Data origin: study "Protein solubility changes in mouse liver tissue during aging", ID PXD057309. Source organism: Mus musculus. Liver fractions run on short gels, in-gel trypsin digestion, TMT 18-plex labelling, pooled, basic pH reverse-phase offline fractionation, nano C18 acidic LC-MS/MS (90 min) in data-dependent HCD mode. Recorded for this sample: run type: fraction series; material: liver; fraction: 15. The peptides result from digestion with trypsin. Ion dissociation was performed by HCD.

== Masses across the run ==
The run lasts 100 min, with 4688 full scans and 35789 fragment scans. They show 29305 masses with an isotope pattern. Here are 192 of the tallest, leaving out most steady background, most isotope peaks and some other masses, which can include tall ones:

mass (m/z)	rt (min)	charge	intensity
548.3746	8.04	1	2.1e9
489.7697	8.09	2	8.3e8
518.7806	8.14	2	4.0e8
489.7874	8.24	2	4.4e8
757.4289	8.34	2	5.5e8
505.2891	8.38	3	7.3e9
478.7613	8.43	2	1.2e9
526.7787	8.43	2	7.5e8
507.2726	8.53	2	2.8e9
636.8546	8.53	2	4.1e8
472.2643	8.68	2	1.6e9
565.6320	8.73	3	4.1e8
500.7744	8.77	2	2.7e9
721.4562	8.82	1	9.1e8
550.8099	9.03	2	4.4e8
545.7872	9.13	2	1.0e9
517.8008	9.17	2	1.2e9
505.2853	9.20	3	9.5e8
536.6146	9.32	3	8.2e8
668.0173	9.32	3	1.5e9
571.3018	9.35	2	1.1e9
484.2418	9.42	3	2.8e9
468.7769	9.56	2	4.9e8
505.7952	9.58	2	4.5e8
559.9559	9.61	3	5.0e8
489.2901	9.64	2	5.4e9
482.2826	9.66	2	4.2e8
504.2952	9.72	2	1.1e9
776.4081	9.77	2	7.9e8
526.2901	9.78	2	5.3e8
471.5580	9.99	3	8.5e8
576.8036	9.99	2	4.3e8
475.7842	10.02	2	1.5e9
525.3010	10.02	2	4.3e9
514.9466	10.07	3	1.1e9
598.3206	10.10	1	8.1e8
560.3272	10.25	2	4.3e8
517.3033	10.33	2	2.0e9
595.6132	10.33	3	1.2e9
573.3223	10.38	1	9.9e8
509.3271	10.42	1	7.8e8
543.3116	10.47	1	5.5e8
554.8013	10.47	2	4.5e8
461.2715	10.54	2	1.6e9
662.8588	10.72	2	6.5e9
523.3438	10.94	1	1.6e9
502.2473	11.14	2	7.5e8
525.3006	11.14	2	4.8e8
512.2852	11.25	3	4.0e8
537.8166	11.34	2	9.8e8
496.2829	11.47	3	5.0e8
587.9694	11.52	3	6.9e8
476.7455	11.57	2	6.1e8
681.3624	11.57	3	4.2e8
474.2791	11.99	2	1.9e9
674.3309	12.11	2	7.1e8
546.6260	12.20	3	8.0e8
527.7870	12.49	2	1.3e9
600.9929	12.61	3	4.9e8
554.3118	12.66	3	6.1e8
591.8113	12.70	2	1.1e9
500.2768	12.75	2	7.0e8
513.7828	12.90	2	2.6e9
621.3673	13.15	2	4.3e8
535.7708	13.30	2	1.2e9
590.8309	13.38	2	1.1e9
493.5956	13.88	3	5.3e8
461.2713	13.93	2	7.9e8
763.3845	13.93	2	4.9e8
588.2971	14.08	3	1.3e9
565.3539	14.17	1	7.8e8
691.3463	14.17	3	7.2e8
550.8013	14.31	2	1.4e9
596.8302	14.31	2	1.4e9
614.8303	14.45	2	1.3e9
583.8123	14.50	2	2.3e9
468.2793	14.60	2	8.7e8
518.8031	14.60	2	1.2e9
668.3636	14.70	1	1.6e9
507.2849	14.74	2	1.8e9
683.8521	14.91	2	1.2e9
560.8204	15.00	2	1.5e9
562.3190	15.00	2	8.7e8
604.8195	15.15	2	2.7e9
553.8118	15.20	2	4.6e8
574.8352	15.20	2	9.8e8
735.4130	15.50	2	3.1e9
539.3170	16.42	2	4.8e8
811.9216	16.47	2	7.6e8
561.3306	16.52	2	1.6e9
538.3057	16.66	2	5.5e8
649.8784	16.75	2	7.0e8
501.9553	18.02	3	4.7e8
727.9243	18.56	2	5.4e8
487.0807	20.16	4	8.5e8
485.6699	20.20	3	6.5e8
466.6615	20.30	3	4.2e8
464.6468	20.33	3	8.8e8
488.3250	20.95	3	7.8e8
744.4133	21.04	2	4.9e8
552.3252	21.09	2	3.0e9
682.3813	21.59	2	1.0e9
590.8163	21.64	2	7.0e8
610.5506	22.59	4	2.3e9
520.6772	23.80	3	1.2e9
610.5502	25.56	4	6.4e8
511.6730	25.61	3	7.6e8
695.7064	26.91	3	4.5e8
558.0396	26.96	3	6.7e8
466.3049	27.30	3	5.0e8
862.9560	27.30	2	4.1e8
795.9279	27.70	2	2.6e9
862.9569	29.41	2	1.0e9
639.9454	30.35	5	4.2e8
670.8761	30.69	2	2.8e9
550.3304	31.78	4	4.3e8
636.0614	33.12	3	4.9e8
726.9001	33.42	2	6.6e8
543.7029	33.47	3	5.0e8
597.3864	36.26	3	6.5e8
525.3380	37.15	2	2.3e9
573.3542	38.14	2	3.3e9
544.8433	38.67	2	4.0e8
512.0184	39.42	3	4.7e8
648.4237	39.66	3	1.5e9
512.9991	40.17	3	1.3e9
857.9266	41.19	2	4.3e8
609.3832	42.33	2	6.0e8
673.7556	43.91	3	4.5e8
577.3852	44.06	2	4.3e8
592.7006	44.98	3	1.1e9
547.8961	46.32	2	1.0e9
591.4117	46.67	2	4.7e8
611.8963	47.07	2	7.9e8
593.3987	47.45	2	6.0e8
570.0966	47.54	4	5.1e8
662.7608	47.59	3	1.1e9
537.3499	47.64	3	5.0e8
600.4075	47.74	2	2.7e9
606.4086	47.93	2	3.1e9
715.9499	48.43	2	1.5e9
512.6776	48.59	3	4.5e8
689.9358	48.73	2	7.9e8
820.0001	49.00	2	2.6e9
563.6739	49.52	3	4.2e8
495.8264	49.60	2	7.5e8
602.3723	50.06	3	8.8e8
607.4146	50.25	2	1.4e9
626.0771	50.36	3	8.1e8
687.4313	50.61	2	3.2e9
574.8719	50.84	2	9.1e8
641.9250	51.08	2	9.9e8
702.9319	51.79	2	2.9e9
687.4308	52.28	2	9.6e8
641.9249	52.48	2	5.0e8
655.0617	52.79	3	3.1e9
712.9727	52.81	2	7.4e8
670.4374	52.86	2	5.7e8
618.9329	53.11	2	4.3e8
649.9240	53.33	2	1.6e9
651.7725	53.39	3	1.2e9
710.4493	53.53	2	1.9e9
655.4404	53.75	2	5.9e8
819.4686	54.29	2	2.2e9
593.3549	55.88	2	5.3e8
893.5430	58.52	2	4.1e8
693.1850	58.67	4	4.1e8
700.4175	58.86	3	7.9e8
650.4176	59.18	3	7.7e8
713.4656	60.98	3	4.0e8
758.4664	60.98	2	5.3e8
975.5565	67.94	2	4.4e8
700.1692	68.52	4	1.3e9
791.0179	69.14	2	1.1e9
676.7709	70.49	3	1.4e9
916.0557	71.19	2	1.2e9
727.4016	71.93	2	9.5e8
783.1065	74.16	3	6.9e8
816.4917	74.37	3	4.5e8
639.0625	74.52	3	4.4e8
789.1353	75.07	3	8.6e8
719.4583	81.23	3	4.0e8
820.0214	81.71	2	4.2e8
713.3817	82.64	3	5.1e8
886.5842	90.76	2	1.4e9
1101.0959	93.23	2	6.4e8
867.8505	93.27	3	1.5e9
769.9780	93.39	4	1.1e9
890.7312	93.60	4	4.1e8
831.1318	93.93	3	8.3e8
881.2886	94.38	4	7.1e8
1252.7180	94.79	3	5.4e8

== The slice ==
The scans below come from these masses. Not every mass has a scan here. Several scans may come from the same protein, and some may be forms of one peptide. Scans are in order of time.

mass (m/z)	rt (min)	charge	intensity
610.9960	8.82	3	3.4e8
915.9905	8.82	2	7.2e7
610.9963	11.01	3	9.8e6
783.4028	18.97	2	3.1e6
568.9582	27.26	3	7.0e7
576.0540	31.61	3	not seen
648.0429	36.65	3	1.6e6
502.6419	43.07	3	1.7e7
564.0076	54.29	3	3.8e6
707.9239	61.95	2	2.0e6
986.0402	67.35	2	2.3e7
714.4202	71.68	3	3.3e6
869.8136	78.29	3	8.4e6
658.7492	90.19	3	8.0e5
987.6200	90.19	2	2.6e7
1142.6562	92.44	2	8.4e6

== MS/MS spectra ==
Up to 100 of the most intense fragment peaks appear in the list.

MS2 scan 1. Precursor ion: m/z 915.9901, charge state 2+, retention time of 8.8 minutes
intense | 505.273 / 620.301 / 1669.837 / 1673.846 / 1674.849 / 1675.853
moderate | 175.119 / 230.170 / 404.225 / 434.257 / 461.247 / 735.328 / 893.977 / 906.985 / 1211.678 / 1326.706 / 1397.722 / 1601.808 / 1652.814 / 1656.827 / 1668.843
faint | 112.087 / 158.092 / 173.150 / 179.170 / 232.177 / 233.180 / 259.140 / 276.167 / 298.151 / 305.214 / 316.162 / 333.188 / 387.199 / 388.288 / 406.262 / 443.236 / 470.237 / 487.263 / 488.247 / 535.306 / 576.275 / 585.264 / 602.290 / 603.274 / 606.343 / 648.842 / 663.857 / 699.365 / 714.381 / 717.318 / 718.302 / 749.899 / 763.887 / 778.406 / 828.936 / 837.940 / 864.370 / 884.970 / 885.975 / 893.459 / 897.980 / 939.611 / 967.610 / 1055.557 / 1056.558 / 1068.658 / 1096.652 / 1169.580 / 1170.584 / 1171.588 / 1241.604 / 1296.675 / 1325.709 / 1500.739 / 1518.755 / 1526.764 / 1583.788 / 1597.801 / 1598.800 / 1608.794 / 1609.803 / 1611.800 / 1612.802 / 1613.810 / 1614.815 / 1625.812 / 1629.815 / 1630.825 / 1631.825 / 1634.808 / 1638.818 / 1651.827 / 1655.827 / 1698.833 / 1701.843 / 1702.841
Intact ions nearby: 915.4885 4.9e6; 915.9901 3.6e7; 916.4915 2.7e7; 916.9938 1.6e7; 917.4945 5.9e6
Marked peaks: [(112.09, "immonium R-NH3"), (158.09, "y1-NH3"), (175.12, "y1"), (259.14, "y2-NH3"), (276.17, "y2"), (305.21, "whole tag"), (316.16, "y3-NH3"), (333.19, "y3"), (387.20, "y4-NH3"), (404.23, "y4"), (406.26, "a1"), (434.26, "b1"), (487.26, "y5-H2O"), (488.25, "y5-NH3"), (505.27, "y5"), (535.31, "b2"), (602.29, "y6-H2O"), (603.27, "y6-NH3"), (606.34, "b5++"), (620.30, "y6"), (648.84, "y9++"), (663.86, "b6++"), (699.37, "y10++"), (714.38, "b7++"), (717.32, "y7-H2O"), (718.30, "y7-NH3"), (735.33, "y7"), (749.90, "b8++"), (778.41, "b9++"), (828.94, "b10++"), (864.37, "y8"), (906.99, "parent-H2O++"), (939.61, "a3"), (967.61, "b3"), (1068.66, "a4"), (1096.65, "b4"), (1211.68, "b5"), (1296.68, "y9"), (1326.71, "b6"), (1397.72, "y10")]
Leading candidate: [TMTpro]-ETK[TMTpro]EDDTAGTR
P(correct): 0.99
Source protein: Dihydropyrimidinase (Dpys, Q9EQF5)

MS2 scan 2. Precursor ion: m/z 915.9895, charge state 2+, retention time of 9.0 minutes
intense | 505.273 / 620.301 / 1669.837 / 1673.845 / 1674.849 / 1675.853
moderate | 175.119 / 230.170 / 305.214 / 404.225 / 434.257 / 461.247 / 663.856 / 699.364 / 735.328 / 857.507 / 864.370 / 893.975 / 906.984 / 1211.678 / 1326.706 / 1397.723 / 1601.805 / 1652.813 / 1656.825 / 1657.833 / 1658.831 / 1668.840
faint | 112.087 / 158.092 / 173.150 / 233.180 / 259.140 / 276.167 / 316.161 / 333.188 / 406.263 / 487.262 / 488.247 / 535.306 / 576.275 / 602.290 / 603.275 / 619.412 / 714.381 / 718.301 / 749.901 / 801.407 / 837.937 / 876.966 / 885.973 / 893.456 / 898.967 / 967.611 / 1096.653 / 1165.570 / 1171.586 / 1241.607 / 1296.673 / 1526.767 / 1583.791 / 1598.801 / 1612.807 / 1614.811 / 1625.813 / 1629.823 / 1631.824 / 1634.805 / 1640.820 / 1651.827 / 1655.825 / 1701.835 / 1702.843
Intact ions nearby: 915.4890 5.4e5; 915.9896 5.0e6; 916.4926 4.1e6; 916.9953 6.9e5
The same precursor as scan 1 and at about the same time. The peaks in common include that scan's y4, y5, y6, y7, y8, y9, y10 and y10++.
Marked peaks: [(112.09, "immonium R-NH3"), (158.09, "y1-NH3"), (175.12, "y1"), (259.14, "y2-NH3"), (276.17, "y2"), (305.21, "whole tag"), (316.16, "y3-NH3"), (333.19, "y3"), (404.23, "y4"), (406.26, "a1"), (434.26, "b1"), (487.26, "y5-H2O"), (488.25, "y5-NH3"), (505.27, "y5"), (535.31, "b2"), (602.29, "y6-H2O"), (603.28, "y6-NH3"), (620.30, "y6"), (663.86, "b6++"), (699.36, "y10++"), (714.38, "b7++"), (718.30, "y7-NH3"), (735.33, "y7"), (749.90, "b8++"), (864.37, "y8"), (906.98, "parent-H2O++"), (967.61, "b3"), (1096.65, "b4"), (1211.68, "b5"), (1296.67, "y9"), (1326.71, "b6"), (1397.72, "y10")]
Leading candidate: [TMTpro]-ETK[TMTpro]EDDTAGTR
P(correct): 0.99
Source protein: Dihydropyrimidinase (Dpys, Q9EQF5)

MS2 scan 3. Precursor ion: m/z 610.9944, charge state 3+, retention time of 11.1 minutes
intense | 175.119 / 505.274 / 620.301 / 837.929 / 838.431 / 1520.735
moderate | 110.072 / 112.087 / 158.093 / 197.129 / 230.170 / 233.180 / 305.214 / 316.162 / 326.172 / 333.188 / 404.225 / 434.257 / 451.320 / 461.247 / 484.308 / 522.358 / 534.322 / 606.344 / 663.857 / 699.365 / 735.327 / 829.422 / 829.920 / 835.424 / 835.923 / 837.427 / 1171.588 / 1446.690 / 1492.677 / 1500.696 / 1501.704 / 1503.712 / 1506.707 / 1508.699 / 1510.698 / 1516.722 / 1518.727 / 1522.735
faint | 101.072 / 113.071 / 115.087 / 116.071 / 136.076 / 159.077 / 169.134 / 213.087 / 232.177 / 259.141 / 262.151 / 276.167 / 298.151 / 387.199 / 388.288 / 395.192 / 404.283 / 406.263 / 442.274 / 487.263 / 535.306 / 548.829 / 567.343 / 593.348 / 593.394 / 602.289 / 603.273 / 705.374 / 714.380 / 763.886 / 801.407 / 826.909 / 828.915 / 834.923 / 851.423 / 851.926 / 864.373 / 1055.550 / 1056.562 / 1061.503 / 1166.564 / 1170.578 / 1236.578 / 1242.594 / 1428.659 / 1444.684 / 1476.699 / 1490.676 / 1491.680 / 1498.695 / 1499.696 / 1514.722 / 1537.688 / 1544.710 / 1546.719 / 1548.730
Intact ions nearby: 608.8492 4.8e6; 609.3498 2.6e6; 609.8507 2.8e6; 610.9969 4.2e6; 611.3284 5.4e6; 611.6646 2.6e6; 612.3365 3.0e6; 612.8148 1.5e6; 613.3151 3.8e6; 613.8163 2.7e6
Same neutral mass as scan 2, at another charge, but 2 min later. The peaks in common include scan 2's y2, y3, y4, y5, y6, y7, y8 and y10++.
Marked peaks: [(112.09, "immonium R-NH3"), (158.09, "y1-NH3"), (175.12, "y1"), (259.14, "y2-NH3"), (276.17, "y2"), (305.21, "whole tag"), (316.16, "y3-NH3"), (333.19, "y3"), (387.20, "y4-NH3"), (404.23, "y4"), (406.26, "a1"), (434.26, "b1"), (484.31, "b3++"), (487.26, "y5-H2O"), (505.27, "y5"), (535.31, "b2"), (548.83, "b4++"), (602.29, "y6-H2O"), (603.27, "y6-NH3"), (606.34, "b5++"), (620.30, "y6"), (663.86, "b6++"), (699.37, "y10++"), (705.37, "b7-H2O++"), (714.38, "b7++"), (735.33, "y7"), (864.37, "y8")]
Leading candidate: [TMTpro]-ETK[TMTpro]EDDTAGTR
P(correct): 0.99
Source protein: Dihydropyrimidinase (Dpys, Q9EQF5)

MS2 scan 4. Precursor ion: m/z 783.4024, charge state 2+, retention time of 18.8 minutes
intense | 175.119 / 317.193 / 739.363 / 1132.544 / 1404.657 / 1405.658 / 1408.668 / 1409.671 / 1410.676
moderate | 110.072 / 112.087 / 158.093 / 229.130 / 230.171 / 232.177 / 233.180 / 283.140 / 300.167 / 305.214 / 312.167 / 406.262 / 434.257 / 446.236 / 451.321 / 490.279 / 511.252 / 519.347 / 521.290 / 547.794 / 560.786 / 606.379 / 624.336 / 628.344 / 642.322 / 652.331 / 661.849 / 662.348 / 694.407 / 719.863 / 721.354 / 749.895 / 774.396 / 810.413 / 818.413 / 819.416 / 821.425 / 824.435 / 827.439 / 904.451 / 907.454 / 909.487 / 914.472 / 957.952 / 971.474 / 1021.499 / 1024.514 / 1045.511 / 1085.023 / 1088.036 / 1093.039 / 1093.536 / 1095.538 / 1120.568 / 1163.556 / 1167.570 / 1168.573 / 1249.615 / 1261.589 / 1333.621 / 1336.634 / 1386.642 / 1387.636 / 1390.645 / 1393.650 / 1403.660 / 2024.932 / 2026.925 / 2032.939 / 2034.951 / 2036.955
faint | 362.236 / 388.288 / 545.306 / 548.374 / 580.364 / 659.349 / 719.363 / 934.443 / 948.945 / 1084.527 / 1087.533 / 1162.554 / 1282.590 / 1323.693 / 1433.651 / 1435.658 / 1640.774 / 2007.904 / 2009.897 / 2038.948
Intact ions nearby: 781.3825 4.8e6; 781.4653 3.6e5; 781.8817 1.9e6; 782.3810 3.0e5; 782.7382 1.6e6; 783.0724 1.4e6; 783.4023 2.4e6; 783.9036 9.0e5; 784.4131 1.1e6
Marked peaks: [(112.09, "immonium R-NH3"), (158.09, "y1-NH3"), (175.12, "y1"), (229.13, "y2-NH3"), (283.14, "int(PAN)"), (300.17, "y3-NH3"), (305.21, "whole tag"), (317.19, "y3"), (406.26, "a1"), (434.26, "b1"), (446.24, "y4"), (511.25, "int(PANVE)"), (521.29, "b2"), (545.31, "y5"), (624.34, "a3"), (642.32, "y6-NH3"), (652.33, "b3"), (659.35, "y6"), (721.35, "b4-H2O"), (739.36, "b4"), (774.40, "parent-H2O++"), (810.41, "y8-NH3"), (818.41, "b5-H2O"), (827.44, "y8"), (907.45, "b6"), (914.47, "y9"), (1021.50, "b7"), (1045.51, "y10"), (1120.57, "b8"), (1132.54, "y11"), (1249.62, "b9")]
Leading candidate: [TMTpro]-ESMSPANVEAAR
P(correct): 0.99
Source protein: Rab11 family-interacting protein 1 (Rab11fip1, Q9D620)

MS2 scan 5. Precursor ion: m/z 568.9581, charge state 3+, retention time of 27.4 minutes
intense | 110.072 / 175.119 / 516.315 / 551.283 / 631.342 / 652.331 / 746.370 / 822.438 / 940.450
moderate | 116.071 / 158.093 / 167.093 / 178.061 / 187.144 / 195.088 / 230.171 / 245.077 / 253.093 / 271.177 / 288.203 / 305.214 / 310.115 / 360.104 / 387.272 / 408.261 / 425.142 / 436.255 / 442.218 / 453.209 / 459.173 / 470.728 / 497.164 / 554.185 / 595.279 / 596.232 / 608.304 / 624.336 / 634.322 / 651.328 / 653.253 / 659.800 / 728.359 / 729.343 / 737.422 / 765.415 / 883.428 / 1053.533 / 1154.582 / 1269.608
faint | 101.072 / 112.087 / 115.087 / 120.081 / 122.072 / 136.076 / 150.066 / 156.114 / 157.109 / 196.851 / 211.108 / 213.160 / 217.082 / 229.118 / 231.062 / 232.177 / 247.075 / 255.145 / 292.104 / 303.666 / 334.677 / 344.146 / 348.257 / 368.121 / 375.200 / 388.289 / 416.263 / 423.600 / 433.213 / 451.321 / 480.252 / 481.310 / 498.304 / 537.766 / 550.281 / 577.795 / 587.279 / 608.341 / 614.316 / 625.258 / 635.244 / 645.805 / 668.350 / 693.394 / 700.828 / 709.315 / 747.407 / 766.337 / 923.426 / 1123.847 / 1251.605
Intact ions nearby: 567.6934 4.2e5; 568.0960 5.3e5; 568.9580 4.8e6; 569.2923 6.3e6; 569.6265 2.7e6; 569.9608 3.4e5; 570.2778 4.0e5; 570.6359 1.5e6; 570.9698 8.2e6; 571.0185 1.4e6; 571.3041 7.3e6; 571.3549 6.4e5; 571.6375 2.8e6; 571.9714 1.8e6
Marked peaks: [(110.07, "immonium H"), (112.09, "immonium R-NH3"), (157.11, "y1-H2O"), (158.09, "y1-NH3"), (167.09, "int(GH-CO)"), (175.12, "y1"), (195.09, "int(GH)"), (211.11, "int(EV-H2O)"), (213.16, "int(VI)"), (217.08, "int(DT)"), (229.12, "int(EV)"), (231.06, "int(DD)"), (245.08, "int(DE)"), (253.09, "int(HD)"), (271.18, "y2-NH3"), (288.20, "y2"), (305.21, "whole tag"), (310.12, "int(GHD)"), (344.15, "int(DEV)"), (360.10, "int(DDE)"), (368.12, "int(HDD)"), (387.27, "y3"), (408.26, "a1"), (425.14, "int(GHDD)"), (433.21, "y7-H2O++"), (436.26, "b1"), (442.22, "y7++"), (459.17, "int(DDEV)"), (470.73, "y8++"), (480.25, "b6++"), (497.16, "int(HDDE)"), (498.30, "y4-H2O"), (516.32, "y4"), (537.77, "b7++"), (551.28, "b2"), (577.80, "y10++"), (595.28, "b8++"), (614.32, "y5-NH3"), (624.34, "a3"), (631.34, "y5"), (634.32, "b3-H2O"), (652.33, "b3"), (659.80, "b9++"), (728.36, "y6-H2O"), (729.34, "y6-NH3"), (737.42, "a4"), (746.37, "y6"), (747.41, "b4-H2O"), (765.42, "b4"), (822.44, "b5"), (883.43, "y7"), (923.43, "y8-NH3"), (940.45, "y8"), (1053.53, "y9"), (1154.58, "y10"), (1251.61, "y11-H2O"), (1269.61, "y11")]
Leading candidate: [TMTpro]-MDTIGHDDEVIR
P(correct): 0.99
Source protein: Ubiquitin carboxyl-terminal hydrolase 9X (Usp9x, P70398)

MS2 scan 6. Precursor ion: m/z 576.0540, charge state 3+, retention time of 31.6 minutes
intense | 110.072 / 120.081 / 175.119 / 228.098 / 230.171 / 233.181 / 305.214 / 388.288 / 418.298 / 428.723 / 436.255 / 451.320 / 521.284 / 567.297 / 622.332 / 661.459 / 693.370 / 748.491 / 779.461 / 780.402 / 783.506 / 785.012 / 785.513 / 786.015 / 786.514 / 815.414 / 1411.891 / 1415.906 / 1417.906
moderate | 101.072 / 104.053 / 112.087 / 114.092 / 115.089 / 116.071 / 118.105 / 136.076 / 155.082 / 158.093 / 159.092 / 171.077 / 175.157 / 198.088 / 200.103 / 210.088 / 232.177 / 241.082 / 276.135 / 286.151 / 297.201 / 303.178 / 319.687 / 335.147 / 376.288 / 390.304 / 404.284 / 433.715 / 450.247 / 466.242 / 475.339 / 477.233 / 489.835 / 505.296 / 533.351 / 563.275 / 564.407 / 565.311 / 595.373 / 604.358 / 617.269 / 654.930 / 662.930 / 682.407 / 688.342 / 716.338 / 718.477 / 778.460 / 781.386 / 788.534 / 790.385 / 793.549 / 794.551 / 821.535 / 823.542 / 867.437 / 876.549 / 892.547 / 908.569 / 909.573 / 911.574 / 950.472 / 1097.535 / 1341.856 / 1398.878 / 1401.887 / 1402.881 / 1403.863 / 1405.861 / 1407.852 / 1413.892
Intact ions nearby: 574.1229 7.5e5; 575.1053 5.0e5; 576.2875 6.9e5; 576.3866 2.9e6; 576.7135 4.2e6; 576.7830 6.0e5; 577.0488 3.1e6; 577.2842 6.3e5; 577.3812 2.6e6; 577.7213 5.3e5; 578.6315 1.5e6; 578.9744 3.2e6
Marked peaks: [(101.07, "immonium Q"), (305.21, "whole tag"), (390.30, "a1"), (418.30, "b1"), (451.32, "y1"), (489.84, "b3++"), (533.35, "b4++"), (564.41, "y2"), (654.93, "y6++"), (661.46, "y3"), (748.49, "y4"), (876.55, "y5")]
Leading candidate: [TMTpro]-LK[TMTpro]QSPLK[TMTpro]
P(correct): 0.90
Source protein: Phospholysine phosphohistidine inorganic pyrophosphate phosphatase (Lhpp, Q9D7I5)
Further peaks fit a co-eluting peptide: [TMTpro]-VK[TMTpro]LPSGSK[TMTpro] (3+, m/z 576.71): y3 595.37, y4 682.41, y5 779.46, y6 892.55

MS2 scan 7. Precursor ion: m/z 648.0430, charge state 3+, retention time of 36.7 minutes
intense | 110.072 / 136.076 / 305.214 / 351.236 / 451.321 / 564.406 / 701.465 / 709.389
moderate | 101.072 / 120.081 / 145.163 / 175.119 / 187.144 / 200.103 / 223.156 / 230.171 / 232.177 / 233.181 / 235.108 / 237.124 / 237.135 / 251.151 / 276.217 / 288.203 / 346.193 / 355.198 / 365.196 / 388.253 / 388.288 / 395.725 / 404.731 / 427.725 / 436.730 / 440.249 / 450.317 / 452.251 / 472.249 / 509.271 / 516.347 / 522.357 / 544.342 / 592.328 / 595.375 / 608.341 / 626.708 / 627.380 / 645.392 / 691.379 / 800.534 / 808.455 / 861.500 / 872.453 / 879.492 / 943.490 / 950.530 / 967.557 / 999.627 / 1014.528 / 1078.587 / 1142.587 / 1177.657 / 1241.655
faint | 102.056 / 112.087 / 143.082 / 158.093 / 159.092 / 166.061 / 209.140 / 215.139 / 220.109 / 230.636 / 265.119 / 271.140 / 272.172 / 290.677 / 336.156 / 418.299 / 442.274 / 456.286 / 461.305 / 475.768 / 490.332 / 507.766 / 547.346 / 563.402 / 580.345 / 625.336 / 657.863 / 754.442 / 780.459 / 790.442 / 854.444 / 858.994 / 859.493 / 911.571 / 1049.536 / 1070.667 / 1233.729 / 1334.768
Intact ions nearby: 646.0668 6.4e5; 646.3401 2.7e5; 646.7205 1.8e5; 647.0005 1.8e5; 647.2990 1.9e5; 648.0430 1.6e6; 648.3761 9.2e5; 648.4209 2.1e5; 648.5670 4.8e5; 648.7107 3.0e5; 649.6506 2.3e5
Marked peaks: [(101.07, "immonium Q"), (110.07, "immonium H"), (136.08, "immonium Y"), (143.08, "int(AA)"), (200.10, "int(AQ)"), (209.14, "int(VH-CO)"), (223.16, "int(HL-CO)"), (235.11, "int(YA)"), (237.12, "int(TY-CO)"), (237.14, "int(VH)"), (251.15, "int(HL)"), (265.12, "int(TY)"), (271.14, "int(AAQ)"), (305.21, "whole tag"), (336.16, "int(TYA)"), (351.24, "y3++"), (365.20, "int(QVH)"), (451.32, "y1"), (452.25, "b1"), (456.29, "y5-NH3++"), (509.27, "b2"), (544.34, "b3-CH4SO"), (564.41, "y2"), (580.35, "a3"), (608.34, "b3"), (626.71, "parent-CH4SO+++"), (645.39, "b4-CH4SO"), (691.38, "b4-H2O"), (701.47, "y3"), (709.39, "b4"), (800.53, "y4"), (808.46, "b5-CH4SO"), (854.44, "b5-H2O"), (872.45, "b5"), (879.49, "b6-CH4SO"), (911.57, "y5-NH3"), (943.49, "b6"), (950.53, "b7-CH4SO"), (999.63, "y6"), (1014.53, "b7"), (1070.67, "y7"), (1078.59, "b8-CH4SO"), (1142.59, "b8"), (1177.66, "b9-CH4SO"), (1233.73, "y8"), (1241.66, "b9"), (1334.77, "y9")]
Leading candidate: [TMTpro]-M[Oxidation]GVTYAAQVHLK[TMTpro]
P(correct): 0.99
Source protein: Sarcosine dehydrogenase, mitochondrial (Sardh, Q99LB7)

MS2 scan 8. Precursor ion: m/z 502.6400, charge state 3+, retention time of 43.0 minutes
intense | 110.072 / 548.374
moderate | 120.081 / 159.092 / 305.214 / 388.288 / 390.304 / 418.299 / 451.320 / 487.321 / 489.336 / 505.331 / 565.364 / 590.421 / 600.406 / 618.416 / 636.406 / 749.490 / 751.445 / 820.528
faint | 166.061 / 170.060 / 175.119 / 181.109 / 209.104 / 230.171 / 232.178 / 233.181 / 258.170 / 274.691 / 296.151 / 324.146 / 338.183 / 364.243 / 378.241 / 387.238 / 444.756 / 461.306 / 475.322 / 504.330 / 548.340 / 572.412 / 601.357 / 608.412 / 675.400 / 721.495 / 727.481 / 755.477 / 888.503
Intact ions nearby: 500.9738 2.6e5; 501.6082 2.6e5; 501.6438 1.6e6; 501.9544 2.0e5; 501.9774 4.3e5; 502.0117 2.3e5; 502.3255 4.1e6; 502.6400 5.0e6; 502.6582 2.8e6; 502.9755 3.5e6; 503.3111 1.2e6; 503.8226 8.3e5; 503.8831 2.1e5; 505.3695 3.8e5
Marked peaks: [(110.07, "immonium H"), (159.09, "immonium W"), (296.15, "int(HW-CO)"), (305.21, "whole tag"), (324.15, "int(HW)"), (338.18, "int(SLH)"), (378.24, "b4++"), (390.30, "a1"), (418.30, "b1"), (444.76, "y4++"), (451.32, "y1"), (487.32, "b2-H2O"), (505.33, "b2"), (548.34, "y2-NH3"), (565.36, "y2"), (590.42, "a3"), (600.41, "b3-H2O"), (618.42, "b3"), (727.48, "a4"), (751.45, "y3"), (755.48, "b4"), (888.50, "y4")]
Leading candidate: [TMTpro]-ISLHWNK[TMTpro]
P(correct): 0.90
Source protein: Zinc-alpha-2-glycoprotein (Azgp1, Q64726)

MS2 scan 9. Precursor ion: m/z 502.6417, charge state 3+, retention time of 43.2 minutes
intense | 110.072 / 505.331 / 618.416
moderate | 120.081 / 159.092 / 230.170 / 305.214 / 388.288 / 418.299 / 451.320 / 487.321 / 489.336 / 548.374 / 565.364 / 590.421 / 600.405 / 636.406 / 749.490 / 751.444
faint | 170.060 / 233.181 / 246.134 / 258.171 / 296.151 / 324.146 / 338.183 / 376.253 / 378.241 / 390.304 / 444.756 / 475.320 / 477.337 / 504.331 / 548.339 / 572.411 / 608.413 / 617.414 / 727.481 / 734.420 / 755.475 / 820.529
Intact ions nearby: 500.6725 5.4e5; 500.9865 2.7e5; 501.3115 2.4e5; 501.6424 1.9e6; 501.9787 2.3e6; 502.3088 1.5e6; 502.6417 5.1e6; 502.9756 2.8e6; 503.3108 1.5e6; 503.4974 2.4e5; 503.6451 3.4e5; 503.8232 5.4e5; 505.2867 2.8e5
The same precursor as scan 8 and at about the same time. The peaks in common include that scan's b2, b3, b4, b4++, y1, y2, y3 and y4++.
Marked peaks: [(110.07, "immonium H"), (159.09, "immonium W"), (296.15, "int(HW-CO)"), (305.21, "whole tag"), (324.15, "int(HW)"), (338.18, "int(SLH)"), (378.24, "b4++"), (390.30, "a1"), (418.30, "b1"), (444.76, "y4++"), (451.32, "y1"), (477.34, "a2"), (487.32, "b2-H2O"), (505.33, "b2"), (548.34, "y2-NH3"), (565.36, "y2"), (590.42, "a3"), (600.41, "b3-H2O"), (618.42, "b3"), (727.48, "a4"), (734.42, "y3-NH3"), (751.44, "y3"), (755.48, "b4")]
Leading candidate: [TMTpro]-ISLHWNK[TMTpro]
P(correct): 0.99
Source protein: Zinc-alpha-2-glycoprotein (Azgp1, Q64726)

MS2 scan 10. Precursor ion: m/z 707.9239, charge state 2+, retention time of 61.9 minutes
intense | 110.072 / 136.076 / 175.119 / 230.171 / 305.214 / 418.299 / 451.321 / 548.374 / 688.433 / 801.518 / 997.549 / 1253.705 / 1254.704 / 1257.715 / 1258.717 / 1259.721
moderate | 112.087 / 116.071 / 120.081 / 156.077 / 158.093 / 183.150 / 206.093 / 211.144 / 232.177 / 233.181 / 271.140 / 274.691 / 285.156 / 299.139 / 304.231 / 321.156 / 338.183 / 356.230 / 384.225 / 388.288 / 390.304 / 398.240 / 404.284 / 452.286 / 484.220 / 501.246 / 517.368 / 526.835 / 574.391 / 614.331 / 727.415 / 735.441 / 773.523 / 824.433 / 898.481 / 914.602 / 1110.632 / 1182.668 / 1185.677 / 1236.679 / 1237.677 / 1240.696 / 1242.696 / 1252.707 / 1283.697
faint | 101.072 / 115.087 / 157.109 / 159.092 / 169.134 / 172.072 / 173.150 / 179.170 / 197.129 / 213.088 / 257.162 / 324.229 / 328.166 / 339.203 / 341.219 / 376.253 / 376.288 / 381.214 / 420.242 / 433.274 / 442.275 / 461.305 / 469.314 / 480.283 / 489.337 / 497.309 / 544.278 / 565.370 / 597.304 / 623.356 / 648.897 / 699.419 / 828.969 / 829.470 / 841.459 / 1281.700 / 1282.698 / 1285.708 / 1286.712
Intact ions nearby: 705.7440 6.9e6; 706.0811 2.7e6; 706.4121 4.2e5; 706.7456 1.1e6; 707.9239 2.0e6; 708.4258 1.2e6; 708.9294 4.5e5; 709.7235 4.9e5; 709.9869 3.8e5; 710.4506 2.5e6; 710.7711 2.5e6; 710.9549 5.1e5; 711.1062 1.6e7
Marked peaks: [(112.09, "immonium R-NH3"), (136.08, "immonium Y"), (157.11, "y1-H2O"), (158.09, "y1-NH3"), (175.12, "y1"), (271.14, "int(VGN)"), (285.16, "int(GNL)"), (305.21, "whole tag"), (321.16, "y2-NH3"), (338.18, "y2"), (341.22, "int(NLL)"), (384.23, "int(VGNL)"), (390.30, "a1"), (398.24, "int(GNLL)"), (418.30, "b1"), (484.22, "y3-NH3"), (501.25, "y3"), (517.37, "b2"), (574.39, "b3"), (597.30, "y4-NH3"), (614.33, "y4"), (688.43, "b4"), (727.42, "y5"), (773.52, "a5"), (801.52, "b5"), (824.43, "y6-NH3"), (841.46, "y6"), (898.48, "y7"), (914.60, "b6"), (997.55, "y8")]
Leading candidate: [TMTpro]-IVGNLLYYR
P(correct): 0.99
Source protein: Ras GTPase-activating-like protein IQGAP2 (Iqgap2, Q3UQ44)

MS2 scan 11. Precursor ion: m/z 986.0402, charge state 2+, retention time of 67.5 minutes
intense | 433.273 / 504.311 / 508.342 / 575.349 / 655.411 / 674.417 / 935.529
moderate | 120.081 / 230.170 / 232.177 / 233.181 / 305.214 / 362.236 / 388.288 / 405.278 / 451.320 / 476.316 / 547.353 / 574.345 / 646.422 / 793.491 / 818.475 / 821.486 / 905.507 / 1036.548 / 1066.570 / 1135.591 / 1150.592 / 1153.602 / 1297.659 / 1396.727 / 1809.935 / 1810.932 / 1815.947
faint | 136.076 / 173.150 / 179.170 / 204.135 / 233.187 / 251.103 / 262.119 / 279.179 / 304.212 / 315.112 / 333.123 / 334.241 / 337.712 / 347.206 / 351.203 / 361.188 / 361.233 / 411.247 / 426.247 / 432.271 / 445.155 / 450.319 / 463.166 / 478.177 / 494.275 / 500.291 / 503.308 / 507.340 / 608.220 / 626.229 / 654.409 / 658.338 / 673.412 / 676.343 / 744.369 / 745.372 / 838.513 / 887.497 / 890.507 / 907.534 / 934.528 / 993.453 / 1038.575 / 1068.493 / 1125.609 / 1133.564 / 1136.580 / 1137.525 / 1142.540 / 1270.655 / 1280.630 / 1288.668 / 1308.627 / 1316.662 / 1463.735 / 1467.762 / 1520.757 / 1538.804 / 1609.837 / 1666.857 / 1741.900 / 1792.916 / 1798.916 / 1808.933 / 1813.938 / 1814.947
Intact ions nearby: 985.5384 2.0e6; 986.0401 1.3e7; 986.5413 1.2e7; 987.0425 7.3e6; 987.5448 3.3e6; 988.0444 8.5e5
Marked peaks: [(120.08, "immonium F"), (136.08, "immonium Y"), (251.10, "int(SY)"), (262.12, "int(FN)"), (305.21, "whole tag"), (315.11, "int(NMS-H2O)"), (333.12, "int(NMS)"), (334.24, "a1"), (361.19, "int(VFN)"), (362.24, "b1"), (405.28, "a2"), (433.27, "b2"), (451.32, "y1"), (476.32, "a3"), (504.31, "b3"), (508.34, "y2"), (547.35, "a4"), (575.35, "b4"), (646.42, "a5"), (655.41, "y3"), (674.42, "b5"), (793.49, "a6"), (818.48, "y4"), (821.49, "b6"), (887.50, "y5-H2O"), (905.51, "y5"), (907.53, "a7"), (935.53, "b7"), (1036.55, "y6"), (1038.58, "a8"), (1066.57, "b8"), (1125.61, "a9"), (1133.56, "y7-NH3"), (1135.59, "b9-H2O"), (1136.58, "b9-NH3"), (1150.59, "y7"), (1153.60, "b9"), (1280.63, "y8-NH3"), (1288.67, "a10"), (1297.66, "y8"), (1316.66, "b10"), (1396.73, "y9"), (1463.74, "b11"), (1467.76, "y10"), (1520.76, "b12"), (1538.80, "y11"), (1609.84, "y12")]
Leading candidate: [TMTpro]-GAAAVFNMSYFGK[TMTpro]
P(correct): 0.99
Source protein: Sarcosine dehydrogenase, mitochondrial (Sardh, Q99LB7)

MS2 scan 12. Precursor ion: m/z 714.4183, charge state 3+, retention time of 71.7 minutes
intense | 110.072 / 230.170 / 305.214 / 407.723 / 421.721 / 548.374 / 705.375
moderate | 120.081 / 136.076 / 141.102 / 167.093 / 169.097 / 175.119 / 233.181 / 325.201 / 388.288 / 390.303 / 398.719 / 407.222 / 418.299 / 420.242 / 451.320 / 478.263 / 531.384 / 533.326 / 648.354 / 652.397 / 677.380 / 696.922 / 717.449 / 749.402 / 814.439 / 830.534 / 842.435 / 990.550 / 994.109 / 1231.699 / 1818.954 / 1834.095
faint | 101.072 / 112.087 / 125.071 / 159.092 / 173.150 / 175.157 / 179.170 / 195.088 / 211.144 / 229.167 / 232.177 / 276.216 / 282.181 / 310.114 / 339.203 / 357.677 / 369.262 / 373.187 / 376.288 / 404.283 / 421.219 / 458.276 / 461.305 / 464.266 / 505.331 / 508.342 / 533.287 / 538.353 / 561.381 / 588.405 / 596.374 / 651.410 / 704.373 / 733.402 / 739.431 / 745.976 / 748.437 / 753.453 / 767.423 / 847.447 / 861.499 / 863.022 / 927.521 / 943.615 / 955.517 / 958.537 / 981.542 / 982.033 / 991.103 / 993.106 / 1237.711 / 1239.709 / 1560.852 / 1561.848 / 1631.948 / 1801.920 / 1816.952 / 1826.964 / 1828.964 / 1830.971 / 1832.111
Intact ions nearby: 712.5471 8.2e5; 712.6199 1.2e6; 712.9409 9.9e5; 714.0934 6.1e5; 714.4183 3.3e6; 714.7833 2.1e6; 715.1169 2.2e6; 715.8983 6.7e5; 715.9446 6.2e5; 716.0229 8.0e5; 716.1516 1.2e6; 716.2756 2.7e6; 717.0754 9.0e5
Marked peaks: [(112.09, "immonium R-NH3"), (175.12, "y1"), (305.21, "whole tag"), (420.24, "b1"), (505.33, "a2"), (533.29, "y4"), (533.33, "b2"), (696.92, "y9++"), (733.40, "y6"), (739.43, "b8-H2O++"), (748.44, "b8++"), (749.40, "b4"), (847.45, "y7"), (861.50, "y12++"), (927.52, "b11++")]
Leading candidate: [TMTpro]-DITDLK[TMTpro]NSIMNIR
P(correct): 0.90
Source protein: Multimerin-1 (Mmrn1, B2RPV6)
Further peaks fit a co-eluting peptide: [TMTpro]-LLGELLK[TMTpro]DNSK[TMTpro] (3+, m/z 714.79): y1 451.32, b2 531.38, y2 538.35, b3 588.41, y3 652.40, b4 717.45, y4 767.42, b5 830.53, b6 943.62

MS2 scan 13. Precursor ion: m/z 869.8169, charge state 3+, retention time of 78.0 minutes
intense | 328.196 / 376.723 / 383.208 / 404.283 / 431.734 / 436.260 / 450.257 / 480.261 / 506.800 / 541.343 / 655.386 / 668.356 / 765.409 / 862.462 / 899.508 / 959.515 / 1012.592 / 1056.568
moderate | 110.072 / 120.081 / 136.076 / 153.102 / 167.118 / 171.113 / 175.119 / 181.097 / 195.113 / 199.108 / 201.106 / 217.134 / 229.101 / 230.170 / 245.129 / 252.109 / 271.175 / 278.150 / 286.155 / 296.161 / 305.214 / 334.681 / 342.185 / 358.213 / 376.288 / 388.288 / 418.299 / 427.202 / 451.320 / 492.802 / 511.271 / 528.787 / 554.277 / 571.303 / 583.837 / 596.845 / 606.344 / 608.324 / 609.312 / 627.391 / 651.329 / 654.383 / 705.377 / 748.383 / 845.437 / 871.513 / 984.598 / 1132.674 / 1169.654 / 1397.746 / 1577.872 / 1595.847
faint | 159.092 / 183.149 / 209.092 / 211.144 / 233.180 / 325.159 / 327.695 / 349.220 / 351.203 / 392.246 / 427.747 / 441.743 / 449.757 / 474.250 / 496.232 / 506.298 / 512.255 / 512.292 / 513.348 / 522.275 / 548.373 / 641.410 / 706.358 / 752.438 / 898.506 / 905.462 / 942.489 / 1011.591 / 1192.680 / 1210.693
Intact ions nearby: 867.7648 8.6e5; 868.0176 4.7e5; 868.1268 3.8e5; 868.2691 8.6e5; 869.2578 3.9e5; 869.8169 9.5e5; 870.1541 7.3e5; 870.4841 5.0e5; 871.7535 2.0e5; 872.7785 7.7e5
Marked peaks: [(110.07, "immonium H"), (120.08, "immonium F"), (167.12, "int(PP-CO)"), (171.11, "int(PT-CO)"), (175.12, "y1"), (181.10, "int(PT-H2O)"), (183.15, "int(LP-CO)"), (195.11, "int(PP)"), (199.11, "int(PT)"), (201.11, "int(PM-CO)"), (211.14, "int(LP)"), (217.13, "int(PF-CO)"), (229.10, "int(PM)"), (245.13, "int(PF)"), (252.11, "int(HN)"), (271.18, "b2++"), (278.15, "int(PTP-H2O)"), (286.16, "y5++"), (296.16, "int(PTP)"), (305.21, "whole tag"), (328.20, "b3++"), (334.68, "y6++"), (342.19, "int(PML)"), (358.21, "int(PFL)"), (376.29, "a1"), (376.72, "b4++"), (383.21, "y7++"), (404.28, "b1"), (427.20, "int(PTPM)"), (431.73, "y8++"), (441.74, "b5-NH3++"), (450.26, "b5++"), (474.25, "y4"), (480.26, "y9++"), (496.23, "int(HNPF)"), (506.80, "b6++"), (513.35, "a2"), (528.79, "y10++"), (541.34, "b2"), (554.28, "y5-NH3"), (571.30, "y5"), (596.85, "b8-H2O++"), (627.39, "a3"), (651.33, "y6-NH3"), (654.38, "b9++"), (655.39, "b3"), (668.36, "y6"), (748.38, "y7-NH3"), (752.44, "b4"), (765.41, "y7"), (845.44, "y8-NH3"), (862.46, "y8"), (871.51, "a5"), (899.51, "b5"), (942.49, "y9-NH3"), (959.52, "y9"), (984.60, "a6"), (1012.59, "b6"), (1056.57, "y10"), (1169.65, "y11"), (1192.68, "b8-H2O"), (1210.69, "b8"), (1397.75, "y13"), (1595.85, "y15")]
Leading candidate: [TMTpro]-VHNPFLPTPMLPPPPPPPMAR
P(correct): 0.99
Source protein: Nuclear factor 1 A-type (Nfia, Q02780)

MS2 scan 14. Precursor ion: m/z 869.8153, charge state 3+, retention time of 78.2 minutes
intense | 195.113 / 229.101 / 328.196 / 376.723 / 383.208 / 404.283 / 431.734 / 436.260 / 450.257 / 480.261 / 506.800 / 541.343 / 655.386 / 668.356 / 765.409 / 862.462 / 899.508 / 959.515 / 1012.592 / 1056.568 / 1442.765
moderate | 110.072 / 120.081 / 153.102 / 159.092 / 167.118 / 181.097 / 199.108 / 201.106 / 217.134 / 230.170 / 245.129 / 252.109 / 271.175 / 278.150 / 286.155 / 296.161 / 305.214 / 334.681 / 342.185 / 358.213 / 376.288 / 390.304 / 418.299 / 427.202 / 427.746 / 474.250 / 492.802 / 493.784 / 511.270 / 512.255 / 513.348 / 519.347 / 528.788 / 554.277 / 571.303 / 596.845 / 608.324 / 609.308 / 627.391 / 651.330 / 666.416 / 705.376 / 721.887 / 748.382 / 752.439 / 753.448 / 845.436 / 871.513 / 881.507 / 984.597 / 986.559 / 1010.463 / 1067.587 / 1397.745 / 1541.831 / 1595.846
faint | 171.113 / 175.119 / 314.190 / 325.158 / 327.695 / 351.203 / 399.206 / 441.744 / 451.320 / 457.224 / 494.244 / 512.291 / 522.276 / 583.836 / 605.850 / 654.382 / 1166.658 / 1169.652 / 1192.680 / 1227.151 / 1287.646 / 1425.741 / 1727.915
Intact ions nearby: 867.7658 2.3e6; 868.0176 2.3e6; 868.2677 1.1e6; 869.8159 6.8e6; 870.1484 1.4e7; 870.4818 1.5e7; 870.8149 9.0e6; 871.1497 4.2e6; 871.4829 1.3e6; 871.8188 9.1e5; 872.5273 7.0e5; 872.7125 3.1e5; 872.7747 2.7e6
Same precursor as scan 13 and at about the same time. The peaks in common include scan 13's y8++, y9, y9++, y10, y10++, y11, y13 and y15.
Marked peaks: [(110.07, "immonium H"), (120.08, "immonium F"), (167.12, "int(PP-CO)"), (171.11, "int(PT-CO)"), (175.12, "y1"), (181.10, "int(PT-H2O)"), (195.11, "int(PP)"), (199.11, "int(PT)"), (201.11, "int(PM-CO)"), (217.13, "int(PF-CO)"), (229.10, "int(PM)"), (245.13, "int(PF)"), (252.11, "int(HN)"), (271.18, "b2++"), (278.15, "int(PTP-H2O)"), (286.16, "y5++"), (296.16, "int(PTP)"), (305.21, "whole tag"), (328.20, "b3++"), (334.68, "y6++"), (342.19, "int(PML)"), (358.21, "int(PFL)"), (376.29, "a1"), (376.72, "b4++"), (383.21, "y7++"), (404.28, "b1"), (427.20, "int(PTPM)"), (431.73, "y8++"), (441.74, "b5-NH3++"), (450.26, "b5++"), (457.22, "y4-NH3"), (474.25, "y4"), (480.26, "y9++"), (494.24, "int(PPPMA)"), (506.80, "b6++"), (513.35, "a2"), (528.79, "y10++"), (541.34, "b2"), (554.28, "y5-NH3"), (571.30, "y5"), (596.85, "b8-H2O++"), (605.85, "b8++"), (627.39, "a3"), (651.33, "y6-NH3"), (654.38, "b9++"), (655.39, "b3"), (668.36, "y6"), (748.38, "y7-NH3"), (752.44, "b4"), (765.41, "y7"), (845.44, "y8-NH3"), (862.46, "y8"), (871.51, "a5"), (899.51, "b5"), (959.52, "y9"), (984.60, "a6"), (1012.59, "b6"), (1056.57, "y10"), (1169.65, "y11"), (1192.68, "b8-H2O"), (1397.75, "y13"), (1595.85, "y15")]
Leading candidate: [TMTpro]-VHNPFLPTPMLPPPPPPPMAR
P(correct): 0.99
Source protein: Nuclear factor 1 A-type (Nfia, Q02780)

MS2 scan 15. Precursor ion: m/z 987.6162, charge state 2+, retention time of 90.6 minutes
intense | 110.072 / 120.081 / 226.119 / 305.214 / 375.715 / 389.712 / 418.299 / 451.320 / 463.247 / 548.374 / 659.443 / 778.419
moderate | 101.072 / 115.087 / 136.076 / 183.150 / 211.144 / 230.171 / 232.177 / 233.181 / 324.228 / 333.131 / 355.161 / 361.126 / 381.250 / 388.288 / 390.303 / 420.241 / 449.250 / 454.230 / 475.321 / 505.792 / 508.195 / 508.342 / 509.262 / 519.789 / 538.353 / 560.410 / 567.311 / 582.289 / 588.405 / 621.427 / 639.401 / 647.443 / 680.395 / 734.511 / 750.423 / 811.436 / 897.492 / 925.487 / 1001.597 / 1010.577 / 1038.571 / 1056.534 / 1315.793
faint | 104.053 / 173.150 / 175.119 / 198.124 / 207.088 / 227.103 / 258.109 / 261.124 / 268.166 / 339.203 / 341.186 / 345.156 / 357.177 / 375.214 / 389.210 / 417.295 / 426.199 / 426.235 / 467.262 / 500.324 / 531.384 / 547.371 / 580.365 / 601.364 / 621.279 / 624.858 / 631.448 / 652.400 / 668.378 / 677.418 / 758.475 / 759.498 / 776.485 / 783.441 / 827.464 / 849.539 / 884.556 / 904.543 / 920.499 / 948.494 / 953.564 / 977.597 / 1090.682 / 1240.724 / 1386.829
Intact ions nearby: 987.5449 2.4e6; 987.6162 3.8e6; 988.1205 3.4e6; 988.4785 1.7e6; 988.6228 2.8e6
Marked peaks: [(101.07, "immonium Q"), (305.21, "whole tag"), (339.20, "int(PQI)"), (357.18, "int(IQD)"), (390.30, "a1"), (418.30, "b1"), (451.32, "y1"), (467.26, "int(PQIQ)"), (475.32, "b2"), (508.34, "y2"), (560.41, "a3"), (582.29, "int(PQIQD)"), (588.41, "b3"), (601.36, "y8-NH3++"), (621.43, "y3"), (631.45, "a4"), (659.44, "b4"), (734.51, "y4"), (849.54, "y5"), (884.56, "b6"), (977.60, "y6"), (1090.68, "y7"), (1240.72, "b9"), (1315.79, "y9"), (1386.83, "y10")]
Leading candidate: [TMTpro]-LGIAPQIQDLLGK[TMTpro]
P(correct): 0.99
Source protein: Ras GTPase-activating-like protein IQGAP2 (Iqgap2, Q3UQ44)

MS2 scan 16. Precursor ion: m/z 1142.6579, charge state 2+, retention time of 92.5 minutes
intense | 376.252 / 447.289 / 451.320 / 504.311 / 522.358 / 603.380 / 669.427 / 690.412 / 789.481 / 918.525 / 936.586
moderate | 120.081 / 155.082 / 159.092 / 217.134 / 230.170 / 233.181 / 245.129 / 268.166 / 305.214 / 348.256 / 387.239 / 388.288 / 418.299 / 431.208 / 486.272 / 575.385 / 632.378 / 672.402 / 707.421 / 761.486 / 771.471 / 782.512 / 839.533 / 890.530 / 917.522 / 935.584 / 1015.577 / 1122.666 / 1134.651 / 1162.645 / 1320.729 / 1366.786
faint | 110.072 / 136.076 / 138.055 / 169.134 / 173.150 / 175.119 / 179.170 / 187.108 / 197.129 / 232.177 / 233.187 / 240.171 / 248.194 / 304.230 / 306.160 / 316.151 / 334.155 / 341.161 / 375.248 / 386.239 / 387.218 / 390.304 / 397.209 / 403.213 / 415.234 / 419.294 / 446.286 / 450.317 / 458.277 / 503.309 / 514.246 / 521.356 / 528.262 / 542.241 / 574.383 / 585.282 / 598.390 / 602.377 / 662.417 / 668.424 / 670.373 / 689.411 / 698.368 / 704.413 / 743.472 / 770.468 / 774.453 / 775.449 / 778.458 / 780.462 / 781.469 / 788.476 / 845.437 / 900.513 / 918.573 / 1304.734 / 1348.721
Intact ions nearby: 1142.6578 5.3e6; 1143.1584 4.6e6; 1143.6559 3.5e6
Marked peaks: [(120.08, "immonium F"), (155.08, "int(PG)"), (159.09, "immonium W"), (187.11, "int(VS)"), (217.13, "int(PF-CO)"), (245.13, "int(PF)"), (268.17, "int(PGL)"), (305.21, "whole tag"), (306.16, "int(FW-CO)"), (316.15, "int(SVE)"), (334.16, "int(FW)"), (341.16, "int(WPG)"), (348.26, "a1"), (376.25, "b1"), (415.23, "int(PGLF)"), (419.29, "a2"), (431.21, "int(PFW)"), (447.29, "b2"), (451.32, "y1"), (486.27, "int(PGLFA)"), (504.31, "b3"), (522.36, "y2"), (528.26, "int(PFWP)"), (575.39, "a4"), (585.28, "int(PFWPG)"), (603.38, "b4"), (662.42, "a5"), (669.43, "y3"), (672.40, "b5-H2O"), (690.41, "b5"), (698.37, "int(PFWPGL)"), (761.49, "a6"), (771.47, "b6-H2O"), (782.51, "y4"), (789.48, "b6"), (839.53, "y5"), (890.53, "a7"), (900.51, "b7-H2O"), (918.53, "b7"), (936.59, "y6"), (1015.58, "b8"), (1122.67, "y7"), (1134.65, "a9"), (1162.65, "b9"), (1320.73, "a10"), (1348.72, "b10"), (1366.79, "y9")]
Leading candidate: [TMTpro]-AAGVSVEPFWPGLFAK[TMTpro]
P(correct): 0.99
Source protein: Large ribosomal subunit protein P1 (Rplp1, P47955)

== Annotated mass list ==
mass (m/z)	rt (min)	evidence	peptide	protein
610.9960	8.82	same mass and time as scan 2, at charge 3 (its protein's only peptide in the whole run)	[TMTpro]-ETK[TMTpro]EDDTAGTR	Dpys (rests on one peptide)
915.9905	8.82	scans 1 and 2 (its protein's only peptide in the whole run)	[TMTpro]-ETK[TMTpro]EDDTAGTR	Dpys (rests on one peptide)
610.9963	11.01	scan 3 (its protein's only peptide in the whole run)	[TMTpro]-ETK[TMTpro]EDDTAGTR	Dpys (rests on one peptide)
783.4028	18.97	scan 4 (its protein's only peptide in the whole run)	[TMTpro]-ESMSPANVEAAR	Rab11fip1 (rests on one peptide)
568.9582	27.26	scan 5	[TMTpro]-MDTIGHDDEVIR	Usp9x
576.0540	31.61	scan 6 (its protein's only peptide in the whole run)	[TMTpro]-LK[TMTpro]QSPLK[TMTpro]	Lhpp (rests on one peptide)
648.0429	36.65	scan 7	[TMTpro]-M[Oxidation]GVTYAAQVHLK[TMTpro]	Sardh
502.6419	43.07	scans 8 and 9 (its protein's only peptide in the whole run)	[TMTpro]-ISLHWNK[TMTpro]	Azgp1 (rests on one peptide)
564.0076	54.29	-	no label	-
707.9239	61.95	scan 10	[TMTpro]-IVGNLLYYR	Iqgap2
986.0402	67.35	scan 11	[TMTpro]-GAAAVFNMSYFGK[TMTpro]	Sardh
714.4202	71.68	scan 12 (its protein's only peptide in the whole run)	[TMTpro]-DITDLK[TMTpro]NSIMNIR	Mmrn1 (rests on one peptide)
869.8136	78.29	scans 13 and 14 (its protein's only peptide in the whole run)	[TMTpro]-VHNPFLPTPMLPPPPPPPMAR	Nfia (rests on one peptide)
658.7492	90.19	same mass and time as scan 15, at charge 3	[TMTpro]-LGIAPQIQDLLGK[TMTpro]	Iqgap2
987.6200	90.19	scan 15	[TMTpro]-LGIAPQIQDLLGK[TMTpro]	Iqgap2
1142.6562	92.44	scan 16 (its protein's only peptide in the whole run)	[TMTpro]-AAGVSVEPFWPGLFAK[TMTpro]	Rplp1 (rests on one peptide)

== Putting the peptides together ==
- Scans 7 and 11: 2 peptides of Sarcosine dehydrogenase, mitochondrial (Sardh, Q99LB7). These scans cover residues 567-579 and 894-905 of its 919 residues.
- Scans 10 and 15: 2 peptides of Ras GTPase-activating-like protein IQGAP2 (Iqgap2, Q3UQ44). These scans cover residues 159-171 and 1099-1107 of its 1575 residues.